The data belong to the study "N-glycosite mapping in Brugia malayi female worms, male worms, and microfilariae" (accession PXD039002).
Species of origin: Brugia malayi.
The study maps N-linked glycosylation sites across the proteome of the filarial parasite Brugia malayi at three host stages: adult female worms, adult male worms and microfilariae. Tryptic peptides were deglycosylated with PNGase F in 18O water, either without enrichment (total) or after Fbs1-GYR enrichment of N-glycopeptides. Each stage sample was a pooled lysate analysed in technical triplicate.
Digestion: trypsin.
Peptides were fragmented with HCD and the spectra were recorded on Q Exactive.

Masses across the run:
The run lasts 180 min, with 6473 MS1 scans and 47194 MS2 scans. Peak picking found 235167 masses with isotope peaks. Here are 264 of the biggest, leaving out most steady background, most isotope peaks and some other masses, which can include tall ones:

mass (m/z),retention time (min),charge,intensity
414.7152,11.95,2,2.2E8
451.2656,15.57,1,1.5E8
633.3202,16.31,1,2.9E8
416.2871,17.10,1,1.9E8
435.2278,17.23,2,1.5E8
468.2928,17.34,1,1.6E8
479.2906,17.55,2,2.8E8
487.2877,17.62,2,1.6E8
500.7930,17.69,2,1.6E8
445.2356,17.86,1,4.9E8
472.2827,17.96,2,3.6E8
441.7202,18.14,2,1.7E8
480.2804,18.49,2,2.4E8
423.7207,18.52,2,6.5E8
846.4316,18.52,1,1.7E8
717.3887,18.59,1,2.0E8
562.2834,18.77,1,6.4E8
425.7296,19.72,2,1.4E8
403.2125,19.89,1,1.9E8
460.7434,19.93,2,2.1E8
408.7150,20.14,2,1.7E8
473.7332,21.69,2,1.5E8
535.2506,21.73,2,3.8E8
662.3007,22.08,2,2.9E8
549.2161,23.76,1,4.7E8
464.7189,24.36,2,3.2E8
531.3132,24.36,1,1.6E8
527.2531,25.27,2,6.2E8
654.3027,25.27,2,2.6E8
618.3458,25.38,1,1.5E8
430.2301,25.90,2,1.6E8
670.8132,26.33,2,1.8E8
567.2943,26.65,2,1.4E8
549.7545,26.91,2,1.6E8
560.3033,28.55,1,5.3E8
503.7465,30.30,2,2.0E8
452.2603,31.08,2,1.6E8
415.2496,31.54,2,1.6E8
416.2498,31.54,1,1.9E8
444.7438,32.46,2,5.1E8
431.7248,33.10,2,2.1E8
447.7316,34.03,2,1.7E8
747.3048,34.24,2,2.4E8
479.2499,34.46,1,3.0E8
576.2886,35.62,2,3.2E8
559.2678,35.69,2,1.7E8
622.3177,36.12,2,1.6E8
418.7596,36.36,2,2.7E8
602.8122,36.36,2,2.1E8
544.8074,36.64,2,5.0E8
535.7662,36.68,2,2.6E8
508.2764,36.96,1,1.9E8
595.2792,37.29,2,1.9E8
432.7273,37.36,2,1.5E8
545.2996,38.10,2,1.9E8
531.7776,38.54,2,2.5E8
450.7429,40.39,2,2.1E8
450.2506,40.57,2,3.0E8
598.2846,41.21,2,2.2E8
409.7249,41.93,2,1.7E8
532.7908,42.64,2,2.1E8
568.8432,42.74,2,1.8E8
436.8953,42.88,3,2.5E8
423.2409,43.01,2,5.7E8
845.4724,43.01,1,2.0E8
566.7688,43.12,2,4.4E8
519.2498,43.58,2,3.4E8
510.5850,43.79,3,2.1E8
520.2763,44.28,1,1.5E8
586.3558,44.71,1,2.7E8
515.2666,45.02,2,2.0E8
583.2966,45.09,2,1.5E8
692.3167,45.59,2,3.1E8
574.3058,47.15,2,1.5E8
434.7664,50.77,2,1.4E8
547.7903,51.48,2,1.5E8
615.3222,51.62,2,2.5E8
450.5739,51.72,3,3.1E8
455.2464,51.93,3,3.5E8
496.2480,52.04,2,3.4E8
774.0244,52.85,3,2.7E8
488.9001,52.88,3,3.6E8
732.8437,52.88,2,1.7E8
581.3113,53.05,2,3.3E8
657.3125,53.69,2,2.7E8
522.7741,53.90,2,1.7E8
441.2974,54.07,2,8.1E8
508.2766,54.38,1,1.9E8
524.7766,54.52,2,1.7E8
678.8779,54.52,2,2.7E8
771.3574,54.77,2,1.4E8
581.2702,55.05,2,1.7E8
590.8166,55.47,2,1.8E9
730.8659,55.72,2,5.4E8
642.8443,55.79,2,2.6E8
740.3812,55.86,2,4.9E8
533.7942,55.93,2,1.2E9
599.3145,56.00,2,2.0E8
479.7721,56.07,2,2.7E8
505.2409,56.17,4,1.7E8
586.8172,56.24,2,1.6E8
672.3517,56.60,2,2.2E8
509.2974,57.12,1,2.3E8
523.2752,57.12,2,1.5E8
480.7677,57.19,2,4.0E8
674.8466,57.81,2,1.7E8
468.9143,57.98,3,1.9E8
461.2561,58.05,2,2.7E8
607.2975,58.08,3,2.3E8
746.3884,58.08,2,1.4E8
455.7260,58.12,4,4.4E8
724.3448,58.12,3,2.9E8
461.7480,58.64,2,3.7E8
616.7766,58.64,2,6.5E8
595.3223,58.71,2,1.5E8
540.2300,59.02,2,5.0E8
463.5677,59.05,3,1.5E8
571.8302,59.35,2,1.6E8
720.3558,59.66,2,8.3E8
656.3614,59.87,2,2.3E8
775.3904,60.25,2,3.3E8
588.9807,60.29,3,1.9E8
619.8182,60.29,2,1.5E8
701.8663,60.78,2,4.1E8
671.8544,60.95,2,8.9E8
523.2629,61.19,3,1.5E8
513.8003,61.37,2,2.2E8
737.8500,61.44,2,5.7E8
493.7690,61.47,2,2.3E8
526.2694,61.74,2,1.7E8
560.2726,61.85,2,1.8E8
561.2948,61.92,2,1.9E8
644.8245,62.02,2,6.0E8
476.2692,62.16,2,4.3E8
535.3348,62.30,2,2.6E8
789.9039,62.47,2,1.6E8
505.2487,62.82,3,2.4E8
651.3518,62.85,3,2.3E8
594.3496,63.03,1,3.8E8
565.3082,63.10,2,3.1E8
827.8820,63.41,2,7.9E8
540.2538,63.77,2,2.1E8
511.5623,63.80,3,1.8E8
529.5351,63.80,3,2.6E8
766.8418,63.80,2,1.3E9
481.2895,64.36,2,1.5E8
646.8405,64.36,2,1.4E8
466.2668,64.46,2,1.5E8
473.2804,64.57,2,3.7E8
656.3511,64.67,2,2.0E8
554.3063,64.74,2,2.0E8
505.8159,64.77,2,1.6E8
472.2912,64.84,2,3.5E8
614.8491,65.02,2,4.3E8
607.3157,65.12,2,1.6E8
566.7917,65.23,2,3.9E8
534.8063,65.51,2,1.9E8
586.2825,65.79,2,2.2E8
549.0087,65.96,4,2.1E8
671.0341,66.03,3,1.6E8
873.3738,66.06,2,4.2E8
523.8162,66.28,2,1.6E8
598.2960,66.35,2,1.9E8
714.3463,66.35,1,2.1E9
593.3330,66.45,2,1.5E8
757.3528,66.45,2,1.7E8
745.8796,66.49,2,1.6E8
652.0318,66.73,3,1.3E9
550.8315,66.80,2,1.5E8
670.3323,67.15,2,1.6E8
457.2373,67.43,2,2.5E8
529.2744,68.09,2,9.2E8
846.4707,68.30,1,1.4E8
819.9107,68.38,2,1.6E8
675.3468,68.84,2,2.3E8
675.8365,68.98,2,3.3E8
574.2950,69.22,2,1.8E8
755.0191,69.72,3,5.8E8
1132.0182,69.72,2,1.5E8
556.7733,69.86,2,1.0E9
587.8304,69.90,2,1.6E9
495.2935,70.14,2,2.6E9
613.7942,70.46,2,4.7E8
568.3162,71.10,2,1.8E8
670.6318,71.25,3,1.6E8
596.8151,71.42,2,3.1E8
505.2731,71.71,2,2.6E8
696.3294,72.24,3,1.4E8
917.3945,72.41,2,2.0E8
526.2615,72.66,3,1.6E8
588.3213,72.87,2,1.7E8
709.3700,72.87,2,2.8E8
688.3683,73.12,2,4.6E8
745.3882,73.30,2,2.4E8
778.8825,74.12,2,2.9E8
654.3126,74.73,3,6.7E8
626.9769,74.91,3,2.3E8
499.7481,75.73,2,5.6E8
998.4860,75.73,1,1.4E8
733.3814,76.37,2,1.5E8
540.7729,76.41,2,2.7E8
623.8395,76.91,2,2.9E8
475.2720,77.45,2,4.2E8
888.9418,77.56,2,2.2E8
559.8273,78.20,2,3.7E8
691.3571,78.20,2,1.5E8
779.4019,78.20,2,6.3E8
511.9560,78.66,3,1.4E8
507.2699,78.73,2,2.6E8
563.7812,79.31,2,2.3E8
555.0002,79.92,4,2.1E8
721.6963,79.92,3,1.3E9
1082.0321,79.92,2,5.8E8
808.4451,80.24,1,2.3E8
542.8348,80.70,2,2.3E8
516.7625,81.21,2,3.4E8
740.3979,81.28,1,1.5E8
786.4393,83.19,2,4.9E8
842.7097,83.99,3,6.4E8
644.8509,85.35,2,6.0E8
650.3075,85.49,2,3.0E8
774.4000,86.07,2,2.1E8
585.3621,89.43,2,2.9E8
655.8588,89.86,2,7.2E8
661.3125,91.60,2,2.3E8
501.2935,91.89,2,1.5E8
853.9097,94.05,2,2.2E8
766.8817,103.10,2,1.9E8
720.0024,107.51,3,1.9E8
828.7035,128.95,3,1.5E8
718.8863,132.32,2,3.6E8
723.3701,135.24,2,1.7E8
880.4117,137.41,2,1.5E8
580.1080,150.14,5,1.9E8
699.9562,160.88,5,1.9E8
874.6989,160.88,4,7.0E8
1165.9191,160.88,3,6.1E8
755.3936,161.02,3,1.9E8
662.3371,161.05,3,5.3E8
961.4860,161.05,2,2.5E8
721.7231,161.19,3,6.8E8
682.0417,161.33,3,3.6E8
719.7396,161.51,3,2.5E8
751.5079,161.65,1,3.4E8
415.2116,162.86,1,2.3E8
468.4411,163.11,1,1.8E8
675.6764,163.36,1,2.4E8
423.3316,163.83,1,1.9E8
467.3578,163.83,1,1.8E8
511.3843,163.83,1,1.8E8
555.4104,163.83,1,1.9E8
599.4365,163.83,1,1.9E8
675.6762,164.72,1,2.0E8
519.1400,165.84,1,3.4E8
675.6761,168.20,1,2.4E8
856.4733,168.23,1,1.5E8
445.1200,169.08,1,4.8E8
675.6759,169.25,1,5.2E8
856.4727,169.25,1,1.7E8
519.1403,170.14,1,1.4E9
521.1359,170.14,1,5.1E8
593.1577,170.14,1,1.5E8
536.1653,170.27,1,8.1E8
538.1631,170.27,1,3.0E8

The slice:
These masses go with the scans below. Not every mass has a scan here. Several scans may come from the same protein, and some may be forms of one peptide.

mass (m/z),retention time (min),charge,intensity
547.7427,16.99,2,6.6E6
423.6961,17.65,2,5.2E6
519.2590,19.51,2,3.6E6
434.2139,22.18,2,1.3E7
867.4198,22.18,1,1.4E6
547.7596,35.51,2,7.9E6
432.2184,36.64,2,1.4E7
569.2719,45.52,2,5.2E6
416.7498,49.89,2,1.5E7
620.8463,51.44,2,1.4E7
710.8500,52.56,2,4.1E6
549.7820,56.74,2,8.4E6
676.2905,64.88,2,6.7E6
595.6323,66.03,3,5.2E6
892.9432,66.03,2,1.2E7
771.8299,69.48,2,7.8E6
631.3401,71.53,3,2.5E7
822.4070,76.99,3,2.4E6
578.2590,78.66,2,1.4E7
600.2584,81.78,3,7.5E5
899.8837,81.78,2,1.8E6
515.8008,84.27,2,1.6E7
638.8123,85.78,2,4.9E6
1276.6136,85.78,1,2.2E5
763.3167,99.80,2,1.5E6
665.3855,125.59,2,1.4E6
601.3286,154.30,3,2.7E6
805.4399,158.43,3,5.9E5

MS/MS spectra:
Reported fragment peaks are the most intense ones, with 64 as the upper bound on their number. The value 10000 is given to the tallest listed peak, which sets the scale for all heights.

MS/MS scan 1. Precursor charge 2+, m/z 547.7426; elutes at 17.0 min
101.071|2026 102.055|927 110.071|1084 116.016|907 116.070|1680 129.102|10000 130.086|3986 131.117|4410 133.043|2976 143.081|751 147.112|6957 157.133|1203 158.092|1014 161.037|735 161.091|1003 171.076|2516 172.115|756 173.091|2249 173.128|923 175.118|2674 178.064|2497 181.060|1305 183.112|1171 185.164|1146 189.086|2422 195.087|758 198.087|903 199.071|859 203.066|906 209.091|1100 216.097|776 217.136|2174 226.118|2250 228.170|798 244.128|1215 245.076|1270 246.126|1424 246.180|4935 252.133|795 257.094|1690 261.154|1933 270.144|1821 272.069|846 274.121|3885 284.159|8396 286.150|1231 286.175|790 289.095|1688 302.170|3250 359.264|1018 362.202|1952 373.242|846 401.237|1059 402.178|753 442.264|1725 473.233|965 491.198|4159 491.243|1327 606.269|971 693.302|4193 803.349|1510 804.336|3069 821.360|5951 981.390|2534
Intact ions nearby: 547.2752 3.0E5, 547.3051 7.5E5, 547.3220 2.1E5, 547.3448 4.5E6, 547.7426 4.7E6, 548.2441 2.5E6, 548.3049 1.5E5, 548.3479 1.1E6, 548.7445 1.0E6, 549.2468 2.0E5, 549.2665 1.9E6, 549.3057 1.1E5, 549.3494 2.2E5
Top hit: IC(cam)QSDETNK (99%)
Protein: Bm4830, isoform c (Bm4830, A0A1I9G238)
Interpreted peaks: [(101.071, "imm Q"), (102.055, "imm E"), (129.102, "y1-18"), (130.086, "y1-17"), (133.043, "imm C(cam)"), (147.112, "y1"), (244.128, "y2-17"), (246.126, "y4^2"), (261.154, "y2"), (274.121, "b2"), (362.202, "y3"), (402.178, "b3"), (473.233, "y4-18"), (491.198, "y8^2"), (491.243, "y4"), (606.269, "y5"), (693.302, "y6"), (803.349, "y7-18"), (804.336, "y7-17"), (821.360, "y7"), (981.390, "y8")]

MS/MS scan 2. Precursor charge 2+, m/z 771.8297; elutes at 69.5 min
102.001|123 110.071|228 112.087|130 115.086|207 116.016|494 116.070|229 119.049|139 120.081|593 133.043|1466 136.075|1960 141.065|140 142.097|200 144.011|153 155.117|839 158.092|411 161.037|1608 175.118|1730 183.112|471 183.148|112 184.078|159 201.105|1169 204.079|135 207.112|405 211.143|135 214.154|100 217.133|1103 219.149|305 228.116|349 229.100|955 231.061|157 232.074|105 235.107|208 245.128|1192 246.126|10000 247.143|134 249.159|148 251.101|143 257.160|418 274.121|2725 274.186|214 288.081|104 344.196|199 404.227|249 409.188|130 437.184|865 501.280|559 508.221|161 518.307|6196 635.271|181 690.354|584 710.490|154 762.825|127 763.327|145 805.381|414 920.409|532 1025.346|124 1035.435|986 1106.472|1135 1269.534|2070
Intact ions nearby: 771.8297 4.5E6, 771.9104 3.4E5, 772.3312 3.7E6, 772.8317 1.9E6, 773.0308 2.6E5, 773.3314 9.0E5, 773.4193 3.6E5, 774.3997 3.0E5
Top hit: C(cam)IYADDDGDPFVR (99%)
Protein: Bm4830, isoform c (Bm4830, A0A1I9G238)
Interpreted peaks: [(112.087, "imm R-17"), (120.081, "imm F"), (133.043, "a1"), (136.075, "imm Y"), (158.092, "y1-17"), (175.118, "y1"), (207.112, "int YA-28"), (217.133, "int PF-28"), (219.149, "int FV-28"), (231.061, "int DD"), (235.107, "int YA"), (245.128, "int PF"), (246.126, "a2"), (247.143, "int FV"), (257.160, "y2-17"), (274.121, "b2"), (274.186, "y2"), (288.081, "int DDG"), (344.196, "int PFV"), (404.227, "y3-17"), (409.188, "a3"), (437.184, "b3"), (501.280, "y4-17"), (508.221, "b4"), (518.307, "y4"), (635.271, "y11^2"), (690.354, "y6"), (762.825, "precursor-18^2"), (763.327, "precursor-18^2 iso1"), (805.381, "y7"), (920.409, "y8"), (1025.346, "b9"), (1035.435, "y9"), (1106.472, "y10"), (1269.534, "y11")]

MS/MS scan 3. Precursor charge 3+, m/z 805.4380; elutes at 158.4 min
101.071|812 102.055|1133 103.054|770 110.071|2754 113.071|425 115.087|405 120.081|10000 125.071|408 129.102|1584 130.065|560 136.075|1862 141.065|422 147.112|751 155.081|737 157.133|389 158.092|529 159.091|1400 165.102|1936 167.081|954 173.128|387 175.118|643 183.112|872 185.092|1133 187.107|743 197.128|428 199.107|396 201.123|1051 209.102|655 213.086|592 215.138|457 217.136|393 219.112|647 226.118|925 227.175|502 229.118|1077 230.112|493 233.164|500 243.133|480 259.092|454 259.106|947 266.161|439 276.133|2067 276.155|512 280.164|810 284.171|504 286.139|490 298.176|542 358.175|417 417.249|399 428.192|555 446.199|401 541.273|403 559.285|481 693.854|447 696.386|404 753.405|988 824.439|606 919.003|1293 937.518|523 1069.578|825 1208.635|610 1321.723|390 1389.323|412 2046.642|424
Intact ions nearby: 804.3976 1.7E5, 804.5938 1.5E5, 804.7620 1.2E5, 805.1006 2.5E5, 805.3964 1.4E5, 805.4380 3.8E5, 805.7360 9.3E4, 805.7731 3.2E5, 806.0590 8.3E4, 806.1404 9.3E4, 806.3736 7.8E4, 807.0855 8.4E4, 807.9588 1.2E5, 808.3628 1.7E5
Top hit: FQTSIPSIFAIGDVIAGPMLAHK with an M+1 precursor (90%)
Protein: Dihydrolipoyl dehydrogenase (bma-dld-1, A0A0H5SDW3)
Interpreted peaks: [(101.071, "imm Q"), (110.071, "imm H"), (120.081, "imm F"), (129.102, "y1-18"), (147.112, "y1"), (155.081, "int GP"), (167.081, "int PS-18"), (173.128, "int SI-28"), (183.112, "int SI-18"), (185.092, "int PS"), (201.123, "int SI"), (209.102, "int AH"), (219.112, "int FA"), (226.118, "int AGP"), (230.112, "int QT"), (259.106, "b2-17"), (266.161, "y2-18"), (276.133, "b2"), (280.164, "int SIP-18"), (284.171, "y2"), (286.139, "int IGD"), (298.176, "int SIP"), (446.199, "b4-18"), (559.285, "b5-18"), (696.386, "y6"), (753.405, "y7"), (824.439, "y8"), (919.003, "y18^2"), (937.518, "y9"), (1069.578, "y21^2"), (1208.635, "y12"), (1321.723, "y13")]

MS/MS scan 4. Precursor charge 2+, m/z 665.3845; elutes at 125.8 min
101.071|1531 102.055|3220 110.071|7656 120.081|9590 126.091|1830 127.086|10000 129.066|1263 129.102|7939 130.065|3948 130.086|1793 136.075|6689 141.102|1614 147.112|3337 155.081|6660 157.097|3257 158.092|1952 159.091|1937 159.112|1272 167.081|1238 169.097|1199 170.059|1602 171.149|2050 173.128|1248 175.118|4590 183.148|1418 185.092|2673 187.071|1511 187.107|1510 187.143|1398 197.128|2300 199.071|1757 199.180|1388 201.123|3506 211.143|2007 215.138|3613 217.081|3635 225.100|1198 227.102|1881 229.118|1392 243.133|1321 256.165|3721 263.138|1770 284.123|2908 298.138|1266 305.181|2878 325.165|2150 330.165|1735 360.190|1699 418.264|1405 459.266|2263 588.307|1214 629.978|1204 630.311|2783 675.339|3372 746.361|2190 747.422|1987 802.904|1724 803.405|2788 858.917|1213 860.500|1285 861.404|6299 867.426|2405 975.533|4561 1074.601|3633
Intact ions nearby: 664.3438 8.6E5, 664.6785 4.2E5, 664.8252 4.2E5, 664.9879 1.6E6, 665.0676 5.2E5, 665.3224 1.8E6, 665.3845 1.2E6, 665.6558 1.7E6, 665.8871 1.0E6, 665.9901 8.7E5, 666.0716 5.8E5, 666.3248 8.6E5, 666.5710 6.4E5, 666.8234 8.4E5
Top hit: GVVVDISELISAK (99%)
Protein: Bm4830, isoform c (Bm4830, A0A1I9G238)
Interpreted peaks: [(102.055, "imm E"), (129.102, "a2"), (130.086, "y1-17"), (147.112, "y1"), (157.097, "b2"), (201.123, "y2-17"), (256.165, "b3"), (305.181, "y3"), (330.165, "int ISE"), (418.264, "y4"), (747.422, "y7"), (860.500, "y8"), (975.533, "y9"), (1074.601, "y10")]

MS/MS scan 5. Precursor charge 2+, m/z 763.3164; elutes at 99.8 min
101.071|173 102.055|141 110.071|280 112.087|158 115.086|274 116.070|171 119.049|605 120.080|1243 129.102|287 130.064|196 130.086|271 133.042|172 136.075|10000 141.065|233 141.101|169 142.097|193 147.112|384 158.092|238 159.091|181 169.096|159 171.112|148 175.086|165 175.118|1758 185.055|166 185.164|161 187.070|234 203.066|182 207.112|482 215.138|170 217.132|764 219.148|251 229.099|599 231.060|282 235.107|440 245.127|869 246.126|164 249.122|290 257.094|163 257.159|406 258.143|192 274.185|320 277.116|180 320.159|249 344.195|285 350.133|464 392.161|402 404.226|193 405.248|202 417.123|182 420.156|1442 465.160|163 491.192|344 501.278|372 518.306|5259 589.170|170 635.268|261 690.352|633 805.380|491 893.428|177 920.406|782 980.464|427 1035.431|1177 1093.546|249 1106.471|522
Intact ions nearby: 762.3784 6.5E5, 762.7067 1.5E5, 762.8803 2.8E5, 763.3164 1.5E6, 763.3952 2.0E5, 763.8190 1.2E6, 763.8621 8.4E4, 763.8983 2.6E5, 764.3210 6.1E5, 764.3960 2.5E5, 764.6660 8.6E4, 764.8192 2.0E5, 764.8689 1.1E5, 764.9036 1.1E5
Against scan 2, the neutral mass is about 17.03 Da lighter. Recurring here: that scan's y2, y4, y6, y7, y8, y9, y10 and y11^2. Shifted by that mass: that scan's b2 to 257.094, b3 to 420.156, b4 to 491.192.
Top hit: C(pyrocam)IYADDDGDPFVR (75%)
Protein: Bm4830, isoform c (Bm4830, A0A1I9G238), if the peptide is right
Interpreted peaks: [(112.087, "imm R-17"), (120.080, "imm F"), (136.075, "imm Y"), (158.092, "y1-17"), (175.118, "y1"), (187.070, "int AD"), (203.066, "int DD-28"), (207.112, "int YA-28"), (217.132, "int PF-28"), (229.099, "a2"), (231.060, "int DD"), (235.107, "int YA"), (245.127, "int PF"), (257.094, "b2"), (257.159, "y2-17"), (274.185, "y2"), (344.195, "int PFV"), (350.133, "int YAD"), (392.161, "a3"), (404.226, "y3-17"), (417.123, "int ADDD"), (420.156, "b3"), (465.160, "int YADD"), (491.192, "b4"), (501.278, "y4-17"), (518.306, "y4"), (635.268, "y11^2"), (690.352, "y6"), (805.380, "y7"), (920.406, "y8"), (1035.431, "y9"), (1106.471, "y10")]

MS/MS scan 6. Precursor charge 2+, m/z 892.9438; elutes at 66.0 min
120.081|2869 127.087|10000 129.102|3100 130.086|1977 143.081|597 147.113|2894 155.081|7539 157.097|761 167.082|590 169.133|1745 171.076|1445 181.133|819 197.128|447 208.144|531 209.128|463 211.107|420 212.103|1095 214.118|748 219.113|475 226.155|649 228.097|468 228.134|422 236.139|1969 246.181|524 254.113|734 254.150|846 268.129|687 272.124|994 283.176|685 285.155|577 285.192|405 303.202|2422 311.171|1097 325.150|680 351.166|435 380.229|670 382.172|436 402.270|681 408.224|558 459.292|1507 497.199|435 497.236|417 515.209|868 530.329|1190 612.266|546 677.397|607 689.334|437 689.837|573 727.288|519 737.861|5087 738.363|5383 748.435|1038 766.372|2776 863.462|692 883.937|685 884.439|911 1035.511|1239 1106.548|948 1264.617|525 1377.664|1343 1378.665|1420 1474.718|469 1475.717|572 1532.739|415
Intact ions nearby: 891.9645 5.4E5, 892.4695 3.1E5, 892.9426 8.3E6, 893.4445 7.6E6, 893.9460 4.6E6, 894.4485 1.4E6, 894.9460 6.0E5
Top hit: GPVGPP(ox)GTAGDDAFAGVGVK (90%)
Protein: BMA-COL-121 (bma-col-121, A0A0H5SA59)
Interpreted peaks: [(120.081, "imm F"), (127.087, "a2"), (129.102, "y1-18"), (130.086, "y1-17"), (143.081, "int P(ox)G-28"), (147.113, "y1"), (155.081, "b2"), (157.097, "int VG"), (169.133, "int PV-28"), (171.076, "int P(ox)G"), (197.128, "int PV"), (211.107, "int PP(ox)"), (214.118, "int GVG"), (219.113, "int AF"), (226.155, "a3"), (228.134, "int AGV"), (236.139, "b3-18"), (246.181, "y2"), (254.113, "int P(ox)GT-18"), (254.150, "b3"), (268.129, "int GPP(ox)"), (272.124, "int P(ox)GT"), (283.176, "a4"), (285.155, "int AGVG"), (285.192, "y3-18"), (303.202, "y3"), (311.171, "b4"), (325.150, "int GPP(ox)G"), (380.229, "a5"), (402.270, "y4"), (408.224, "b5"), (459.292, "y5"), (497.236, "int PP(ox)GTAG"), (515.209, "int P(ox)GTAGD"), (530.329, "y6"), (677.397, "y7"), (689.334, "y15^2"), (689.837, "y15^2 iso1"), (737.861, "y16^2"), (738.363, "y16^2 iso1"), (748.435, "y8"), (766.372, "y17^2"), (863.462, "y9"), (883.937, "precursor-18^2"), (884.439, "precursor-18^2 iso1"), (1035.511, "y11"), (1106.548, "y12"), (1264.617, "y14"), (1377.664, "y15"), (1378.665, "y15 iso1"), (1474.718, "y16"), (1475.717, "y16 iso1")]

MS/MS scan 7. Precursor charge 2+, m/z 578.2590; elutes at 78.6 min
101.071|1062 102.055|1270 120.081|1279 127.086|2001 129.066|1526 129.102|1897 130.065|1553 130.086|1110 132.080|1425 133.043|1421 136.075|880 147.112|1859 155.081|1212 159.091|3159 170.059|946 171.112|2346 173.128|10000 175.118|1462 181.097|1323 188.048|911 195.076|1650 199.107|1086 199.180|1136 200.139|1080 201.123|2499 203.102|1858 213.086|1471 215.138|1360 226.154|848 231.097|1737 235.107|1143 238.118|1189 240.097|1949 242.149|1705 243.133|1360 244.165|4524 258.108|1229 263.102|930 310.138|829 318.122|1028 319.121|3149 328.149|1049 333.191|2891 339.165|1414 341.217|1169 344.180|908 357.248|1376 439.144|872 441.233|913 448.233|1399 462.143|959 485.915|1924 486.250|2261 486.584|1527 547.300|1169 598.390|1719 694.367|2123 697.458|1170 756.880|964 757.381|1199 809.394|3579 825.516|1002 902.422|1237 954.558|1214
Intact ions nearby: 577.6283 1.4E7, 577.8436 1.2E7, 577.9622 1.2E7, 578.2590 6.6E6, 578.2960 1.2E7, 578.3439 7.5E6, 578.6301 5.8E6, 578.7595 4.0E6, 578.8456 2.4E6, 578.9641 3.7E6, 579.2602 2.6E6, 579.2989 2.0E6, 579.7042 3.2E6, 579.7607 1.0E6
Top hit: C(cam)WDFVIC(cam)R (99%)
Protein: BMA-CAV-1 (bma-cav-1, A0A0K0JKA3)
Interpreted peaks: [(120.081, "imm F"), (133.043, "a1"), (159.091, "imm W"), (175.118, "y1"), (318.122, "y2-17"), (319.121, "a2"), (448.233, "y3"), (462.143, "b3"), (547.300, "y4"), (694.367, "y5"), (809.394, "y6")]
Probable second peptide in the scan: SLEQVLQLPK/2 at m/z 577.84, with y1 147.112, b2 201.123, y2 244.165, y3 357.248, y5 598.390, y6 697.458, y7 825.516, y8 954.558

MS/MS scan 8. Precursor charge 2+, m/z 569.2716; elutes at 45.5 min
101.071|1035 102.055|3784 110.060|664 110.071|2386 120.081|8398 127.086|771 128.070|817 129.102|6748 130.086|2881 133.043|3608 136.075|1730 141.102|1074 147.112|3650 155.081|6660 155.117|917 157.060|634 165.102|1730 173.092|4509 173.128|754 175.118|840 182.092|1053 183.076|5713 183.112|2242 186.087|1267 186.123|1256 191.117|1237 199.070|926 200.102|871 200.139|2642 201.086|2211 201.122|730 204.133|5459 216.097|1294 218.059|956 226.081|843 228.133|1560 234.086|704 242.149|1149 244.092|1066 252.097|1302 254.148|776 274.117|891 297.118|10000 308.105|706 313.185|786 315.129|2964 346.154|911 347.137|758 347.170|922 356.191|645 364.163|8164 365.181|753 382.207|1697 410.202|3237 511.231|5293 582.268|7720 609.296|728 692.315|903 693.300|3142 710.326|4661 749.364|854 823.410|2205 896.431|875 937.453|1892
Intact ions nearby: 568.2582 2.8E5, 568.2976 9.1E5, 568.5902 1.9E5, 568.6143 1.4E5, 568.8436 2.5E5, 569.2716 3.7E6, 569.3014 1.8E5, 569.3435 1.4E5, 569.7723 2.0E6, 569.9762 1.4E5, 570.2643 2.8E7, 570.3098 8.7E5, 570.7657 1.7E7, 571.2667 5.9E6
Top hit: EANLQAFC(cam)GK (99%)
Protein: Dihydrolipoyl dehydrogenase (bma-dld-1, A0A0H5SDW3)
Interpreted peaks: [(101.071, "imm Q"), (102.055, "a1"), (120.081, "imm F"), (129.102, "y1-18"), (130.086, "y1-17"), (133.043, "imm C(cam)"), (147.112, "y1"), (173.092, "a2"), (183.076, "b2-18"), (186.087, "int AN"), (186.123, "y2-18"), (200.102, "int QA"), (200.139, "int NL-28"), (201.086, "b2"), (204.133, "y2"), (218.059, "int C(cam)G"), (228.133, "int NL"), (242.149, "int LQ"), (297.118, "b3-18"), (308.105, "int FC(cam)"), (313.185, "int LQA"), (315.129, "b3"), (346.154, "y3-18"), (347.137, "y3-17"), (347.170, "int QAF"), (356.191, "int NLQ"), (364.163, "y3"), (410.202, "b4-18"), (511.231, "y4"), (582.268, "y5"), (609.296, "b6-18"), (693.300, "y6-17"), (710.326, "y6"), (823.410, "y7"), (937.453, "y8")]

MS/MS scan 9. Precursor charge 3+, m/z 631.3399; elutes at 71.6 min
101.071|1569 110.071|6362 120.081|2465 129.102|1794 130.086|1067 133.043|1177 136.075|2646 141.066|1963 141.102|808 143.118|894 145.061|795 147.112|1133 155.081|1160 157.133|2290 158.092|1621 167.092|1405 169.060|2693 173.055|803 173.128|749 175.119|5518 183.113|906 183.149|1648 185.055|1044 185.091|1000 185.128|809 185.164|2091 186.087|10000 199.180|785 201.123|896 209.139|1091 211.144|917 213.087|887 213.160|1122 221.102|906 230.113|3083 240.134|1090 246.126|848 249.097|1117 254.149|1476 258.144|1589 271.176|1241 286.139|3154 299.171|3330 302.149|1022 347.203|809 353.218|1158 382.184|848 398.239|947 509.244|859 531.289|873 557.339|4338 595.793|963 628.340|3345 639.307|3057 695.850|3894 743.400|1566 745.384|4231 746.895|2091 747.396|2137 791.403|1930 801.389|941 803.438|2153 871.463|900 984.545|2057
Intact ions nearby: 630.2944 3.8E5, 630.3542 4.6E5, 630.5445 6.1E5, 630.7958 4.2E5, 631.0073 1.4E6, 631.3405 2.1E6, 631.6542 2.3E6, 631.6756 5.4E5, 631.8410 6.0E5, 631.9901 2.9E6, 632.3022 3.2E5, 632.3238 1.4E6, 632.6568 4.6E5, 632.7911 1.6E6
Top hit: DGLLGSQHVLQGEPIATR with an M+1 precursor (99%)
Protein: Bm4830, isoform c (Bm4830, A0A1I9G238)
Interpreted peaks: [(101.071, "imm Q"), (110.071, "imm H"), (145.061, "a2"), (158.092, "y1-17"), (173.055, "b2"), (175.119, "y1"), (258.144, "a3"), (286.139, "b3"), (299.171, "int LQG"), (347.203, "y3"), (398.239, "int VLQG"), (557.339, "y5"), (743.400, "y7"), (746.895, "y14^2"), (747.396, "y14^2 iso1"), (803.438, "y15^2"), (871.463, "y8"), (984.545, "y9")]

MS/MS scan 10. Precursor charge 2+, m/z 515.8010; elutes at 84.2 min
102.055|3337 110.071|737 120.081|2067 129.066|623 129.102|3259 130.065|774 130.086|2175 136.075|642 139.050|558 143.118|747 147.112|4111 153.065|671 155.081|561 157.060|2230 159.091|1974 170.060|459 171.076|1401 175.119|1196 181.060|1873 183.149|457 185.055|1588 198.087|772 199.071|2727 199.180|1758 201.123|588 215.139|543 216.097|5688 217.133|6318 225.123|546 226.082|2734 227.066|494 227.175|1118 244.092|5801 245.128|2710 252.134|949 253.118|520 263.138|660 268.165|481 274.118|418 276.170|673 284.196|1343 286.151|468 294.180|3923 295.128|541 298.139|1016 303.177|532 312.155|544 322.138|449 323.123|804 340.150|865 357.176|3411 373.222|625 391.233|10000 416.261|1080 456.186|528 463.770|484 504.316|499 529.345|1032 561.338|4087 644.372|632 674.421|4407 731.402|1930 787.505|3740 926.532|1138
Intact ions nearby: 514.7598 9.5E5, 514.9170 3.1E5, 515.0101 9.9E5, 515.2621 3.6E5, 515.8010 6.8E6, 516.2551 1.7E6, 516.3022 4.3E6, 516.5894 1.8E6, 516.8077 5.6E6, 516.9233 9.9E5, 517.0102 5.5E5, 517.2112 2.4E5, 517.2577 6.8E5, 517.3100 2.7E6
Top hit: NELLGLPFK (99%)
Protein: Bm4830, isoform c (Bm4830, A0A1I9G238)
Interpreted peaks: [(102.055, "imm E"), (120.081, "imm F"), (129.102, "y1-18"), (130.086, "y1-17"), (147.112, "y1"), (199.180, "int LL-28"), (216.097, "a2"), (217.133, "int PF-28"), (226.082, "b2-18"), (227.066, "b2-17"), (227.175, "int LL"), (244.092, "b2"), (245.128, "int PF"), (268.165, "int GLP"), (276.170, "y2-18"), (284.196, "int LLG"), (294.180, "y2"), (340.150, "b3-17"), (357.176, "b3"), (373.222, "y3-18"), (391.233, "y3"), (504.316, "y4"), (561.338, "y5"), (674.421, "y6"), (787.505, "y7")]

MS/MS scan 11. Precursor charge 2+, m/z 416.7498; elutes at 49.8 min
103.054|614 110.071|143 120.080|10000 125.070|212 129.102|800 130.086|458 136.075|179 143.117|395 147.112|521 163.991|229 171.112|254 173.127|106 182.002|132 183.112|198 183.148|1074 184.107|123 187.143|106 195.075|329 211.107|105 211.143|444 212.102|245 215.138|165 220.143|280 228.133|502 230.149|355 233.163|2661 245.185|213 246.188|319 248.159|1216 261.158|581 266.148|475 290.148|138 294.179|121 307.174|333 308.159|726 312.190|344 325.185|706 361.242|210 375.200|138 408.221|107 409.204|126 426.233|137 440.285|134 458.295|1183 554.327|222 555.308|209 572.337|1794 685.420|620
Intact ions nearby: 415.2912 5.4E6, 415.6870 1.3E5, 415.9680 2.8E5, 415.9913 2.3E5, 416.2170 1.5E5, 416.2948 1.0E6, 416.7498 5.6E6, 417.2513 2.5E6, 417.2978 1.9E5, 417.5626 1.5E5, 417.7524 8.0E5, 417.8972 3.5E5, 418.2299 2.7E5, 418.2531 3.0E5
Top hit: FLNPITK (99%)
Protein: BMA-CAV-1 (bma-cav-1, A0A0K0JKA3)
Interpreted peaks: [(120.080, "imm F"), (129.102, "y1-18"), (130.086, "y1-17"), (147.112, "y1"), (183.148, "int PI-28"), (184.107, "int NP-28"), (187.143, "int IT-28"), (211.143, "int PI"), (212.102, "int NP"), (215.138, "int IT"), (228.133, "int LN"), (230.149, "y2-18"), (233.163, "a2"), (248.159, "y2"), (261.158, "b2"), (294.179, "int PIT-18"), (312.190, "int PIT"), (325.185, "int LNP"), (361.242, "y3"), (375.200, "b3"), (426.233, "int NPIT"), (440.285, "y4-18"), (458.295, "y4"), (554.327, "y5-18"), (555.308, "y5-17"), (572.337, "y5"), (685.420, "y6")]

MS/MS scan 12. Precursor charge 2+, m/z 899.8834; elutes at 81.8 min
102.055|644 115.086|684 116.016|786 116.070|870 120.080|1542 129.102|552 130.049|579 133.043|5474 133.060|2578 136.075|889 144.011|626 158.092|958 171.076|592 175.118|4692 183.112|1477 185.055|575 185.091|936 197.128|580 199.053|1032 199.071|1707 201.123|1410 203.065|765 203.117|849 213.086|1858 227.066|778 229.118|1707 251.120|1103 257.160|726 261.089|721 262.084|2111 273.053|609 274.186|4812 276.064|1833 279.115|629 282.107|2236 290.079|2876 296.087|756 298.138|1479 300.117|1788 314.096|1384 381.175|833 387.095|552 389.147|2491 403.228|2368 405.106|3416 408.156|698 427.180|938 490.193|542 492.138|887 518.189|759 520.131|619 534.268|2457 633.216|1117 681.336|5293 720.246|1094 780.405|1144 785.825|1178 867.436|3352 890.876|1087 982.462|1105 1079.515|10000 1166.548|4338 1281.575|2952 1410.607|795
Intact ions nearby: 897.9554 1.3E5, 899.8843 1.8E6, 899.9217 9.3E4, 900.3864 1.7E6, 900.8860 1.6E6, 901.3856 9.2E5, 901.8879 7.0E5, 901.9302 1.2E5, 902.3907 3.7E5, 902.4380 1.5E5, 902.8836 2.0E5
Top hit: LDC(cam)EDSPDSVFMEVR (99%)
Protein: Bm4830, isoform c (Bm4830, A0A1I9G238)
Interpreted peaks: [(102.055, "imm E"), (120.080, "imm F"), (133.043, "imm C(cam)"), (158.092, "y1-17"), (175.118, "y1"), (185.055, "int DS-18"), (185.091, "int SP"), (201.123, "a2"), (203.065, "int DS"), (213.086, "int PD"), (229.118, "b2"), (251.120, "int FM-28"), (257.160, "y2-17"), (261.089, "int ME"), (262.084, "int C(cam)E-28"), (274.186, "y2"), (276.064, "int DC(cam)"), (279.115, "int FM"), (282.107, "int DSP-18"), (290.079, "int C(cam)E"), (300.117, "int DSP"), (387.095, "int DC(cam)E-18"), (389.147, "b3"), (403.228, "y3"), (405.106, "int DC(cam)E"), (408.156, "int FME"), (490.193, "a4"), (492.138, "int C(cam)EDS"), (518.189, "b4"), (520.131, "int DC(cam)ED"), (534.268, "y4"), (633.216, "b5"), (681.336, "y5"), (720.246, "b6"), (780.405, "y6"), (785.825, "y13^2"), (867.436, "y7"), (890.876, "precursor-18^2"), (982.462, "y8"), (1079.515, "y9"), (1166.548, "y10"), (1281.575, "y11"), (1410.607, "y12")]

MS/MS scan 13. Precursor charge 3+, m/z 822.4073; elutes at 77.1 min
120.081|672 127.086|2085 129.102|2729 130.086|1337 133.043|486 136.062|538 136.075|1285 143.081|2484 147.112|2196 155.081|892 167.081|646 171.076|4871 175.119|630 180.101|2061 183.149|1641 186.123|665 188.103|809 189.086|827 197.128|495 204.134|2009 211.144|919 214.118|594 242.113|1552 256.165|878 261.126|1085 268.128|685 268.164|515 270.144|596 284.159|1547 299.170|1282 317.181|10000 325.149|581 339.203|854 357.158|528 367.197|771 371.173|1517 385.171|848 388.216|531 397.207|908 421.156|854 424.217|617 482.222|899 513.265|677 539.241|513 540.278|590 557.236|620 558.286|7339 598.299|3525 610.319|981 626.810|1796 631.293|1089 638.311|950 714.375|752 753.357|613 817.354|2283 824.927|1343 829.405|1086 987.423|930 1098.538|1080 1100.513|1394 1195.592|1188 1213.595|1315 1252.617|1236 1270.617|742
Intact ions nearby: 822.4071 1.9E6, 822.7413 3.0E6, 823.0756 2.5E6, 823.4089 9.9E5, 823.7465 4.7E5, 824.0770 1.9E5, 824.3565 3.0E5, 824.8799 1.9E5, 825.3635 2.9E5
Top hit: LM(ox)C(cam)PIGEP(ox)GLIGPP(ox)GVDGVP(ox)GAP(ox)GK (70%)
Protein: BMA-COL-121 (bma-col-121, A0A0H5SA59), if the peptide is right
Interpreted peaks: [(127.086, "int GP-28"), (129.102, "y1-18"), (130.086, "y1-17"), (133.043, "imm C(cam)"), (143.081, "int P(ox)G-28"), (147.112, "y1"), (155.081, "int GP"), (171.076, "int P(ox)G"), (183.149, "int PI-28"), (186.123, "y2-18"), (197.128, "b2-64"), (204.134, "y2"), (211.144, "int PI"), (242.113, "int P(ox)GA"), (261.126, "b2"), (268.128, "int GPP(ox)"), (268.164, "int PIG"), (270.144, "int P(ox)GV"), (284.159, "int P(ox)GL"), (299.170, "y3-18"), (317.181, "y3"), (325.149, "int GPP(ox)G"), (357.158, "b3-64"), (367.197, "int PP(ox)GV"), (371.173, "int C(cam)PI"), (385.171, "int P(ox)GVD"), (388.216, "y4"), (397.207, "int PIGE"), (421.156, "b3"), (482.222, "int PP(ox)GVD"), (539.241, "int PP(ox)GVDG"), (558.286, "y6"), (598.299, "y13^2"), (626.810, "y14^2"), (631.293, "b5"), (714.375, "y8"), (753.357, "b7-64"), (817.354, "b7"), (824.927, "y18^2"), (829.405, "y9"), (987.423, "b9"), (1098.538, "y12"), (1100.513, "b10"), (1195.592, "y13"), (1213.595, "b11"), (1252.617, "y14"), (1270.617, "b12")]

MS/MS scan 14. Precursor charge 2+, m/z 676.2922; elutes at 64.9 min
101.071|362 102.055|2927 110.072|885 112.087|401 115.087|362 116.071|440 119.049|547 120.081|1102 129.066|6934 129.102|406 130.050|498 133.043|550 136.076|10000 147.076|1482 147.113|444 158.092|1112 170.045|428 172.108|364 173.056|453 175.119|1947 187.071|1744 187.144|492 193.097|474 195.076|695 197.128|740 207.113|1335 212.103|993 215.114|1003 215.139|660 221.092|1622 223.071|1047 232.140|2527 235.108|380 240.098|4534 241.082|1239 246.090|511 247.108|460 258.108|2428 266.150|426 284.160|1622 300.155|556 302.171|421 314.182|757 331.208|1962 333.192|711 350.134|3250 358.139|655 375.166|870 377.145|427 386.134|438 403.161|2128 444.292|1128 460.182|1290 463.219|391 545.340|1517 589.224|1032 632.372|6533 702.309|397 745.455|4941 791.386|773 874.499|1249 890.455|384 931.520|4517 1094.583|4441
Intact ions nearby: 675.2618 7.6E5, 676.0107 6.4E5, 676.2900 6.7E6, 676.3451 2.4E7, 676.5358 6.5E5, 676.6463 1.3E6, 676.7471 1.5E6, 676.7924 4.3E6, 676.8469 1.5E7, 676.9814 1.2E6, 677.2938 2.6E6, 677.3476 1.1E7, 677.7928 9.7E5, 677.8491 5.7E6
Top hit: DGEC(cam)VNMNVWK (90%)
Protein: Bm3881 (Bm3881, A0A0J9XY84)
Interpreted peaks: [(102.055, "imm E"), (129.102, "y1-18"), (133.043, "imm C(cam)"), (147.113, "y1"), (173.056, "b2"), (333.192, "y2"), (791.386, "y6"), (890.455, "y7")]
Probable second peptide in the scan: EQYGEISTIVGR/2 at m/z 676.35, with y1 175.119, y2 232.140, b2 258.108, y3 331.208, y4 444.292, y5 545.340, y6 632.372, y7 745.455, y8 874.499, y9 931.520, y10 1094.583

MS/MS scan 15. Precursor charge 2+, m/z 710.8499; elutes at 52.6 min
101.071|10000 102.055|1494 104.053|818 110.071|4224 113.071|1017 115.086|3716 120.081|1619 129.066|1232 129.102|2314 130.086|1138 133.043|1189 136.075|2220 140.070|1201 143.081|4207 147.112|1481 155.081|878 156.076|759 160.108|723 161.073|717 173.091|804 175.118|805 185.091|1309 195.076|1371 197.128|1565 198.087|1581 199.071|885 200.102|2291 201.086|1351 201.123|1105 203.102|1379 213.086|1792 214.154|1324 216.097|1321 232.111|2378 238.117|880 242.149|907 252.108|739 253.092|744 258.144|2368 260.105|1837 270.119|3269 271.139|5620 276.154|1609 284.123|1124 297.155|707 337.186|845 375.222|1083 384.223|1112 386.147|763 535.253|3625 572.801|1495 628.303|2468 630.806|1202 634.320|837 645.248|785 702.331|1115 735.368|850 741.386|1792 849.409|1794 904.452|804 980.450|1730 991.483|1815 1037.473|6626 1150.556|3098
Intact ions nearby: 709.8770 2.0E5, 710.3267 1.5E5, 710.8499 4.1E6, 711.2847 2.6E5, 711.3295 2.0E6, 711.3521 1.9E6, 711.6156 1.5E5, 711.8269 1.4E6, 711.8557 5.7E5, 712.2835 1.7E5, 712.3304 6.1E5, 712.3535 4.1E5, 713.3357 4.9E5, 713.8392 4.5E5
Top hit: AAQLGMNTVC(cam)VEK (99%)
Protein: Dihydrolipoyl dehydrogenase (bma-dld-1, A0A0H5SDW3)
Interpreted peaks: [(101.071, "imm Q"), (102.055, "imm E"), (104.053, "imm M"), (115.086, "a2"), (129.102, "y1-18"), (130.086, "y1-17"), (133.043, "imm C(cam)"), (143.081, "b2"), (147.112, "y1"), (258.144, "y2-18"), (271.139, "b3"), (276.154, "y2"), (375.222, "y3"), (384.223, "b4"), (535.253, "y4"), (630.806, "y11-18^2"), (634.320, "y5"), (702.331, "precursor-17^2"), (735.368, "y6"), (849.409, "y7"), (980.450, "y8"), (1037.473, "y9"), (1150.556, "y10")]

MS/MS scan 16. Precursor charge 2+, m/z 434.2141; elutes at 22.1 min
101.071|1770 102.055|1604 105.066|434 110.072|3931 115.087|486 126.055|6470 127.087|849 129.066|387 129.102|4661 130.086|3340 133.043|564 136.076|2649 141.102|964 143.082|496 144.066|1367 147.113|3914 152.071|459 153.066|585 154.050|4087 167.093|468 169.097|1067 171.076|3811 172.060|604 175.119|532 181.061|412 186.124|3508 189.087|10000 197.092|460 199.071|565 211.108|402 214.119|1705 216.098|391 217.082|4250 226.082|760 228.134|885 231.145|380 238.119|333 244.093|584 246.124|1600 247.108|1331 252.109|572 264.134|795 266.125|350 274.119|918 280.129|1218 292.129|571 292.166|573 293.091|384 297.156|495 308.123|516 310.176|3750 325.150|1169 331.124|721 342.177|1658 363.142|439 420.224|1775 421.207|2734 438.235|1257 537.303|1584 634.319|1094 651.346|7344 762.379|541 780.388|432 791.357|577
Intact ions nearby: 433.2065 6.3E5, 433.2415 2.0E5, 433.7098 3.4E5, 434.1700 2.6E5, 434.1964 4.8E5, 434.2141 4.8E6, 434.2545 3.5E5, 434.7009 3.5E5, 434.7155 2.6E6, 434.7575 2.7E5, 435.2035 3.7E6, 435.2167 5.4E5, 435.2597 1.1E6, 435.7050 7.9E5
Top hit: SENVQYK (99%)
Protein: Dihydrolipoyl dehydrogenase (bma-dld-1, A0A0H5SDW3)
Interpreted peaks: [(101.071, "imm Q"), (102.055, "imm E"), (129.102, "y1-18"), (130.086, "y1-17"), (136.076, "imm Y"), (147.113, "y1"), (186.124, "int NV-28"), (189.087, "a2"), (199.071, "b2-18"), (214.119, "int NV"), (216.098, "int EN-28"), (217.082, "b2"), (226.082, "int EN-18"), (228.134, "int VQ"), (244.093, "int EN"), (264.134, "int QY-28"), (292.129, "int QY"), (292.166, "y2-18"), (310.176, "y2"), (331.124, "b3"), (342.177, "int NVQ"), (420.224, "y3-18"), (421.207, "y3-17"), (438.235, "y3"), (537.303, "y4"), (634.319, "y5-17"), (651.346, "y5"), (762.379, "y6-18"), (780.388, "y6")]

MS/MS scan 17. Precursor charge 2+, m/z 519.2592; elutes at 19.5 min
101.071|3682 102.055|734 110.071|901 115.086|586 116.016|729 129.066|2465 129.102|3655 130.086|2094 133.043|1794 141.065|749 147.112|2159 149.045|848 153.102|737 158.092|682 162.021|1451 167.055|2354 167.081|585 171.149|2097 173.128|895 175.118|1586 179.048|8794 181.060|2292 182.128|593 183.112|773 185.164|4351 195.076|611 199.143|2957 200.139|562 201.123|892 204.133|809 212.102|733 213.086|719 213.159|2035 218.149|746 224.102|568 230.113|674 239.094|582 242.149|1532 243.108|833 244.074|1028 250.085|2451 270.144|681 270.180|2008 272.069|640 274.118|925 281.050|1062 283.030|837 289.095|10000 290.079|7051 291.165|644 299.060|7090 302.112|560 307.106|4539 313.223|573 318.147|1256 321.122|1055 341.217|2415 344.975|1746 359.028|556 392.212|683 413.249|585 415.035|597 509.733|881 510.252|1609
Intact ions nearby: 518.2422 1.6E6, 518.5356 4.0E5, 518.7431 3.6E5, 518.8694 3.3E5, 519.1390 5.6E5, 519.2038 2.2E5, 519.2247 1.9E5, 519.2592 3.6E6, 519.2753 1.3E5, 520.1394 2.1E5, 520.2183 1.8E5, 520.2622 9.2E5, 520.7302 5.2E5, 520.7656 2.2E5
Top hit: QETTSVTSGK (55%)
Protein: Pre-mRNA-splicing factor SLU7 (Bm4870, A0A4E9EYW9), if the peptide is right
Interpreted peaks: [(101.071, "a1"), (102.055, "imm E"), (129.102, "y1-18"), (130.086, "y1-17"), (147.112, "y1"), (204.133, "y2"), (230.113, "a2"), (291.165, "y3"), (392.212, "y4"), (510.252, "precursor-18^2")]

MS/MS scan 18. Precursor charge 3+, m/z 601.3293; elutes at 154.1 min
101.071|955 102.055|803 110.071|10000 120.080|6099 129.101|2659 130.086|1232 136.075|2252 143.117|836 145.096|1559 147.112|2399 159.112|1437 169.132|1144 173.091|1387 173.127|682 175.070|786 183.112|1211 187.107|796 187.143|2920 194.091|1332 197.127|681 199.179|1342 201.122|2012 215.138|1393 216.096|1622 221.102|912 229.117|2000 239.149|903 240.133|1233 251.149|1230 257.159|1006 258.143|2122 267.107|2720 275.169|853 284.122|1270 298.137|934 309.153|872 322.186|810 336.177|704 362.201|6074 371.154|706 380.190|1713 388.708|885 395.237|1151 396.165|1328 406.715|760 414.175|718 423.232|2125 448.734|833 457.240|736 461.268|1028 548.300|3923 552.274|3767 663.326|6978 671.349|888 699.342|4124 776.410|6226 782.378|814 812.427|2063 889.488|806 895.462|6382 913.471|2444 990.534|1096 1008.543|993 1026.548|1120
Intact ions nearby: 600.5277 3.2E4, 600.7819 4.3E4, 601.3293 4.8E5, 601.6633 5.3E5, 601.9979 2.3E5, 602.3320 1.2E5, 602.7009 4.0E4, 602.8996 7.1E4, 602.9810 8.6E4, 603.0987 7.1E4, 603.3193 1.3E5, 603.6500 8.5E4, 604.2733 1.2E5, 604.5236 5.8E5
Top hit: TALHEFITILDSVSQK (99%)
Protein: Protein tweety homolog (Bma-ttyh-1, A0A4E9EQL6)
Interpreted peaks: [(101.071, "imm Q"), (102.055, "imm E"), (110.071, "imm H"), (120.080, "imm F"), (129.101, "y1-18"), (130.086, "y1-17"), (145.096, "a2"), (147.112, "y1"), (159.112, "int SV-28"), (173.091, "b2"), (187.107, "int SV"), (187.143, "int IT-28"), (197.127, "int IT-18"), (201.122, "int LD-28"), (215.138, "int IT"), (216.096, "int SQ"), (229.117, "int LD"), (251.149, "int LH"), (257.159, "y2-18"), (258.143, "y2-17"), (267.107, "int HE"), (275.169, "y2"), (322.186, "int ALH"), (362.201, "y3"), (380.190, "int LHE"), (388.708, "y7^2"), (395.237, "a4"), (396.165, "int HEF-18"), (406.715, "b7^2"), (414.175, "int HEF"), (423.232, "b4"), (457.240, "b8^2"), (461.268, "y4"), (548.300, "y5"), (552.274, "b5"), (663.326, "y6"), (671.349, "b12^2"), (699.342, "b6"), (776.410, "y7"), (812.427, "b7"), (889.488, "y8"), (895.462, "b8-18"), (913.471, "b8"), (990.534, "y9"), (1008.543, "b9-18"), (1026.548, "b9")]

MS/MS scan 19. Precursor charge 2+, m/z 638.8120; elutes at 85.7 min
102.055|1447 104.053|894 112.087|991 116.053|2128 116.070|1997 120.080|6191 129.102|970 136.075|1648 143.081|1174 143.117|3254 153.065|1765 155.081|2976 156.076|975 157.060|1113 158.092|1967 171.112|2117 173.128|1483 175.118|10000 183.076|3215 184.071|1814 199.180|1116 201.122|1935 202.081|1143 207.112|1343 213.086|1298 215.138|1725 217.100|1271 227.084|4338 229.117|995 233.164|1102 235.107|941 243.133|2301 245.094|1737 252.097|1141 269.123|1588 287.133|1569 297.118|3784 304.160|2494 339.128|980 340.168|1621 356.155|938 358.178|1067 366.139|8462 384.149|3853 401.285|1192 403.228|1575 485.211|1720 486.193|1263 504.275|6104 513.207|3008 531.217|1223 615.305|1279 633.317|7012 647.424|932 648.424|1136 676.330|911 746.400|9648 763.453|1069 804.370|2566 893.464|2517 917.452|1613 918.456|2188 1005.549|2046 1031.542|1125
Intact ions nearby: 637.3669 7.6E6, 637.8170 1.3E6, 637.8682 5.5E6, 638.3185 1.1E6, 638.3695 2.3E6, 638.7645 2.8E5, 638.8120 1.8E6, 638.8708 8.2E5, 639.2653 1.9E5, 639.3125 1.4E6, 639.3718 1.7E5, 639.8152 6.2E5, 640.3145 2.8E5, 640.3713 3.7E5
Top hit: (pyro)-QANSFLETVER (99%)
Protein: BMA-COL-121 (bma-col-121, A0A0H5SA59)
Interpreted peaks: [(102.055, "imm E"), (112.087, "imm R-17"), (120.080, "imm F"), (155.081, "a2"), (158.092, "y1-17"), (173.128, "int TV-28"), (175.118, "y1"), (183.076, "b2"), (184.071, "int NS-18"), (201.122, "int TV"), (202.081, "int NS"), (207.112, "int SF-28"), (215.138, "int LE-28"), (229.117, "int VE"), (235.107, "int SF"), (243.133, "int LE"), (269.123, "a3"), (287.133, "y2-17"), (297.118, "b3"), (304.160, "y2"), (356.155, "a4"), (366.139, "b4-18"), (384.149, "b4"), (403.228, "y3"), (504.275, "y4"), (513.207, "b5-18"), (531.217, "b5"), (615.305, "y5-18"), (633.317, "y5"), (746.400, "y6"), (893.464, "y7")]

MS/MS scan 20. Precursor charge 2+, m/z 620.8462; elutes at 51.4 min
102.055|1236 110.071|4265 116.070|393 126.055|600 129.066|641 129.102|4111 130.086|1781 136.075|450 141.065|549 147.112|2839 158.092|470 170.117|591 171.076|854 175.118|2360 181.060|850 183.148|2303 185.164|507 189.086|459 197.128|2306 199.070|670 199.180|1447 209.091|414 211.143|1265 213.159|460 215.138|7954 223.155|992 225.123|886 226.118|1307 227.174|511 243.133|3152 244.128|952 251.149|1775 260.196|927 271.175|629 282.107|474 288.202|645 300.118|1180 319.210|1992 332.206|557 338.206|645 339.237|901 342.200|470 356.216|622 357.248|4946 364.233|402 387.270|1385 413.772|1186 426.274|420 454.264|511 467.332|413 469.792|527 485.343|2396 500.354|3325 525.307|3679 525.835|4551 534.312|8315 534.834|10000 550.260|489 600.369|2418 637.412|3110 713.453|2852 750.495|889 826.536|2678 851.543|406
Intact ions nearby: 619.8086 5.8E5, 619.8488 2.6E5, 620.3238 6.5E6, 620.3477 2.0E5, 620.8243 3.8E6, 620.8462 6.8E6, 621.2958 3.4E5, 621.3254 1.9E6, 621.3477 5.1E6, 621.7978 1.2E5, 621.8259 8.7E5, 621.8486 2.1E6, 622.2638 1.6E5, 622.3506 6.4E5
Top hit: unidentified

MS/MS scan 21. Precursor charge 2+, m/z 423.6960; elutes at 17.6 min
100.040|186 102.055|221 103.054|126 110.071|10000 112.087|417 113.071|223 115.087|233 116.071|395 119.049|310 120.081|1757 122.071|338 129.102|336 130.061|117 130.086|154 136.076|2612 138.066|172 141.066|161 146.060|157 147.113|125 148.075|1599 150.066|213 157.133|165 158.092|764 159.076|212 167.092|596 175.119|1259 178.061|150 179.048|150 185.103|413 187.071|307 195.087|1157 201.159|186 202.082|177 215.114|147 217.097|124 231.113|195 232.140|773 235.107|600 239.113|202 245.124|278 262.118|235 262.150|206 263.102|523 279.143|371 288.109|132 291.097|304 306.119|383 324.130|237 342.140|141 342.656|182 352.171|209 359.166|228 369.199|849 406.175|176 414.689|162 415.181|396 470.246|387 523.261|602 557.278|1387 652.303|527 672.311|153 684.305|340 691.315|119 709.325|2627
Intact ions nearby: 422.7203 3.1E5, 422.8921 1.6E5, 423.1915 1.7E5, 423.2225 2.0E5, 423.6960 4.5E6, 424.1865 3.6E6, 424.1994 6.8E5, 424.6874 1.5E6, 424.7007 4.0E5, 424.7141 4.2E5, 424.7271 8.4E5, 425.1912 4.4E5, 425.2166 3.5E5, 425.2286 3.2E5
Top hit: HGEFNSR (99%)
Protein: Dihydrolipoyl dehydrogenase (bma-dld-1, A0A0H5SDW3)
Interpreted peaks: [(102.055, "imm E"), (110.071, "imm H"), (112.087, "imm R-17"), (120.081, "imm F"), (158.092, "y1-17"), (159.076, "int GE-28"), (167.092, "a2"), (175.119, "y1"), (187.071, "int GE"), (195.087, "b2"), (202.082, "int NS"), (245.124, "y2-17"), (262.118, "int FN"), (262.150, "y2"), (306.119, "b3-18"), (324.130, "b3"), (359.166, "y3-17"), (414.689, "precursor-18^2"), (415.181, "precursor-17^2"), (523.261, "y4"), (652.303, "y5"), (691.315, "y6-18"), (709.325, "y6")]

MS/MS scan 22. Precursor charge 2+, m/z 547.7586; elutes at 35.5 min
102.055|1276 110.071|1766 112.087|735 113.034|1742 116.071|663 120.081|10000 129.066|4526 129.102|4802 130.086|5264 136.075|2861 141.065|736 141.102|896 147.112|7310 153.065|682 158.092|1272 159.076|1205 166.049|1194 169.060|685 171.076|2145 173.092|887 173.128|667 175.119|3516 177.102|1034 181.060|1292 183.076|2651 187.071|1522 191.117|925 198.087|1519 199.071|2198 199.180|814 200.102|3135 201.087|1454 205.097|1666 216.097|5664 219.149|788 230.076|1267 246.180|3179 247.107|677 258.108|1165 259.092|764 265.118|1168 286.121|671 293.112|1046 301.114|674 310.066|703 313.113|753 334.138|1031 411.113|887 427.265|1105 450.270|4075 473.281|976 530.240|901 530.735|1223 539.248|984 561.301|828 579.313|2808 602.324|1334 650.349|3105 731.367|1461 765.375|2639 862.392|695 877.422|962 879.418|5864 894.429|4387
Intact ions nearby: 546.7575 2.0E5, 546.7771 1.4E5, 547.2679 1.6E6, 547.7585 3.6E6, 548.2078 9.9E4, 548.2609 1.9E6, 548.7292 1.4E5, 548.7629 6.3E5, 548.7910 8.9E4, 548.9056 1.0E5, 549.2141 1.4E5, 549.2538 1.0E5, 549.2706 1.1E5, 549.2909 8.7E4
Top hit: TNNDAEGFVK (99%)
Protein: Dihydrolipoyl dehydrogenase (bma-dld-1, A0A0H5SDW3)
Interpreted peaks: [(102.055, "imm E"), (120.081, "imm F"), (129.102, "y1-18"), (130.086, "y1-17"), (147.112, "y1"), (159.076, "int DA-28"), (173.092, "int AE-28"), (177.102, "int GF-28"), (183.076, "int AE-18"), (187.071, "int DA"), (198.087, "b2-18"), (199.071, "b2-17"), (201.087, "int AE"), (205.097, "int GF"), (216.097, "b2"), (230.076, "int ND"), (246.180, "y2"), (258.108, "int AEG"), (301.114, "int NDA"), (313.113, "b3-17"), (334.138, "int EGF"), (450.270, "y4"), (539.248, "precursor-17^2"), (561.301, "y5-18"), (579.313, "y5"), (650.349, "y6"), (765.375, "y7"), (862.392, "y8-17"), (879.418, "y8")]

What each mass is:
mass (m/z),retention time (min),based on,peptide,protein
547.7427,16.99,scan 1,IC(cam)QSDETNK,"Bm4830, isoform c (A0A1I9G238)"
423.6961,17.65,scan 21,HGEFNSR,bma-dld-1
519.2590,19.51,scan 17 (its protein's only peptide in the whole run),QETTSVTSGK (uncertain),"Pre-mRNA-splicing factor SLU7 (A0A4E9EYW9), if the peptide is right (rests on one peptide)"
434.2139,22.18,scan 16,SENVQYK,bma-dld-1
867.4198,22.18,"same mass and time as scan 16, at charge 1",SENVQYK,bma-dld-1
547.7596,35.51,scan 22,TNNDAEGFVK,bma-dld-1
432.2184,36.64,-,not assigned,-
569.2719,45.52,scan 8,EANLQAFC(cam)GK,bma-dld-1
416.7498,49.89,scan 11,FLNPITK,bma-cav-1
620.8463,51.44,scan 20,not assigned,-
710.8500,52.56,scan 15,AAQLGMNTVC(cam)VEK,bma-dld-1
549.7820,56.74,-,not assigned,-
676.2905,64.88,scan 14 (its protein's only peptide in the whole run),DGEC(cam)VNMNVWK,Bm3881 (A0A0J9XY84) (rests on one peptide)
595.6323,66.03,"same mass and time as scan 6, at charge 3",GPVGPP(ox)GTAGDDAFAGVGVK,bma-col-121
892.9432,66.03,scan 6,GPVGPP(ox)GTAGDDAFAGVGVK,bma-col-121
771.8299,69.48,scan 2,C(cam)IYADDDGDPFVR,"Bm4830, isoform c (A0A1I9G238)"
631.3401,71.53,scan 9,DGLLGSQHVLQGEPIATR with an M+1 precursor,"Bm4830, isoform c (A0A1I9G238)"
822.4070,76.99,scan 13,LM(ox)C(cam)PIGEP(ox)GLIGPP(ox)GVDGVP(ox)GAP(ox)GK (uncertain),"bma-col-121, if the peptide is right"
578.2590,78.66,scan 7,C(cam)WDFVIC(cam)R,bma-cav-1
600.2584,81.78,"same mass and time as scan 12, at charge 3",LDC(cam)EDSPDSVFMEVR,"Bm4830, isoform c (A0A1I9G238)"
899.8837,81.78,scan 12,LDC(cam)EDSPDSVFMEVR,"Bm4830, isoform c (A0A1I9G238)"
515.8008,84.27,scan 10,NELLGLPFK,"Bm4830, isoform c (A0A1I9G238)"
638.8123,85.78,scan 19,(pyro)-QANSFLETVER,bma-col-121
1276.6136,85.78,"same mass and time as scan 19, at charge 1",(pyro)-QANSFLETVER,bma-col-121
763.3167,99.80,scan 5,C(pyrocam)IYADDDGDPFVR (uncertain),"Bm4830, isoform c (A0A1I9G238), if the peptide is right"
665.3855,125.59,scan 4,GVVVDISELISAK,"Bm4830, isoform c (A0A1I9G238)"
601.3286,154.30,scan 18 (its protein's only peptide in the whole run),TALHEFITILDSVSQK,Bma-ttyh-1 (rests on one peptide)
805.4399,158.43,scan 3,FQTSIPSIFAIGDVIAGPMLAHK with an M+1 precursor,bma-dld-1

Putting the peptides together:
- Scans 1, 2, 4, 9, 10 and 12: 6 peptides of Bm4830, isoform c (Bm4830, A0A1I9G238). These scans cover residues 218-226, 329-341, 373-381, 463-495 and 498-510 of its 520 residues. Scan 5 may belong here too.
- Scans 3, 8, 15, 16, 21 and 22: 6 peptides of Dihydrolipoyl dehydrogenase (bma-dld-1, A0A0H5SDW3). These scans cover residues 68-80, 111-117, 349-371, 417-423, 437-446 and 502-511 of its 515 residues.
- Scans 6 and 19: 2 peptides of BMA-COL-121 (bma-col-121, A0A0H5SA59). These scans cover residues 82-92 and 199-218 of its 318 residues. Scan 13 may belong here too.
- Scans 7 and 11: 2 peptides of BMA-CAV-1 (bma-cav-1, A0A0K0JKA3). These scans cover residues 223-237 of its 255 residues.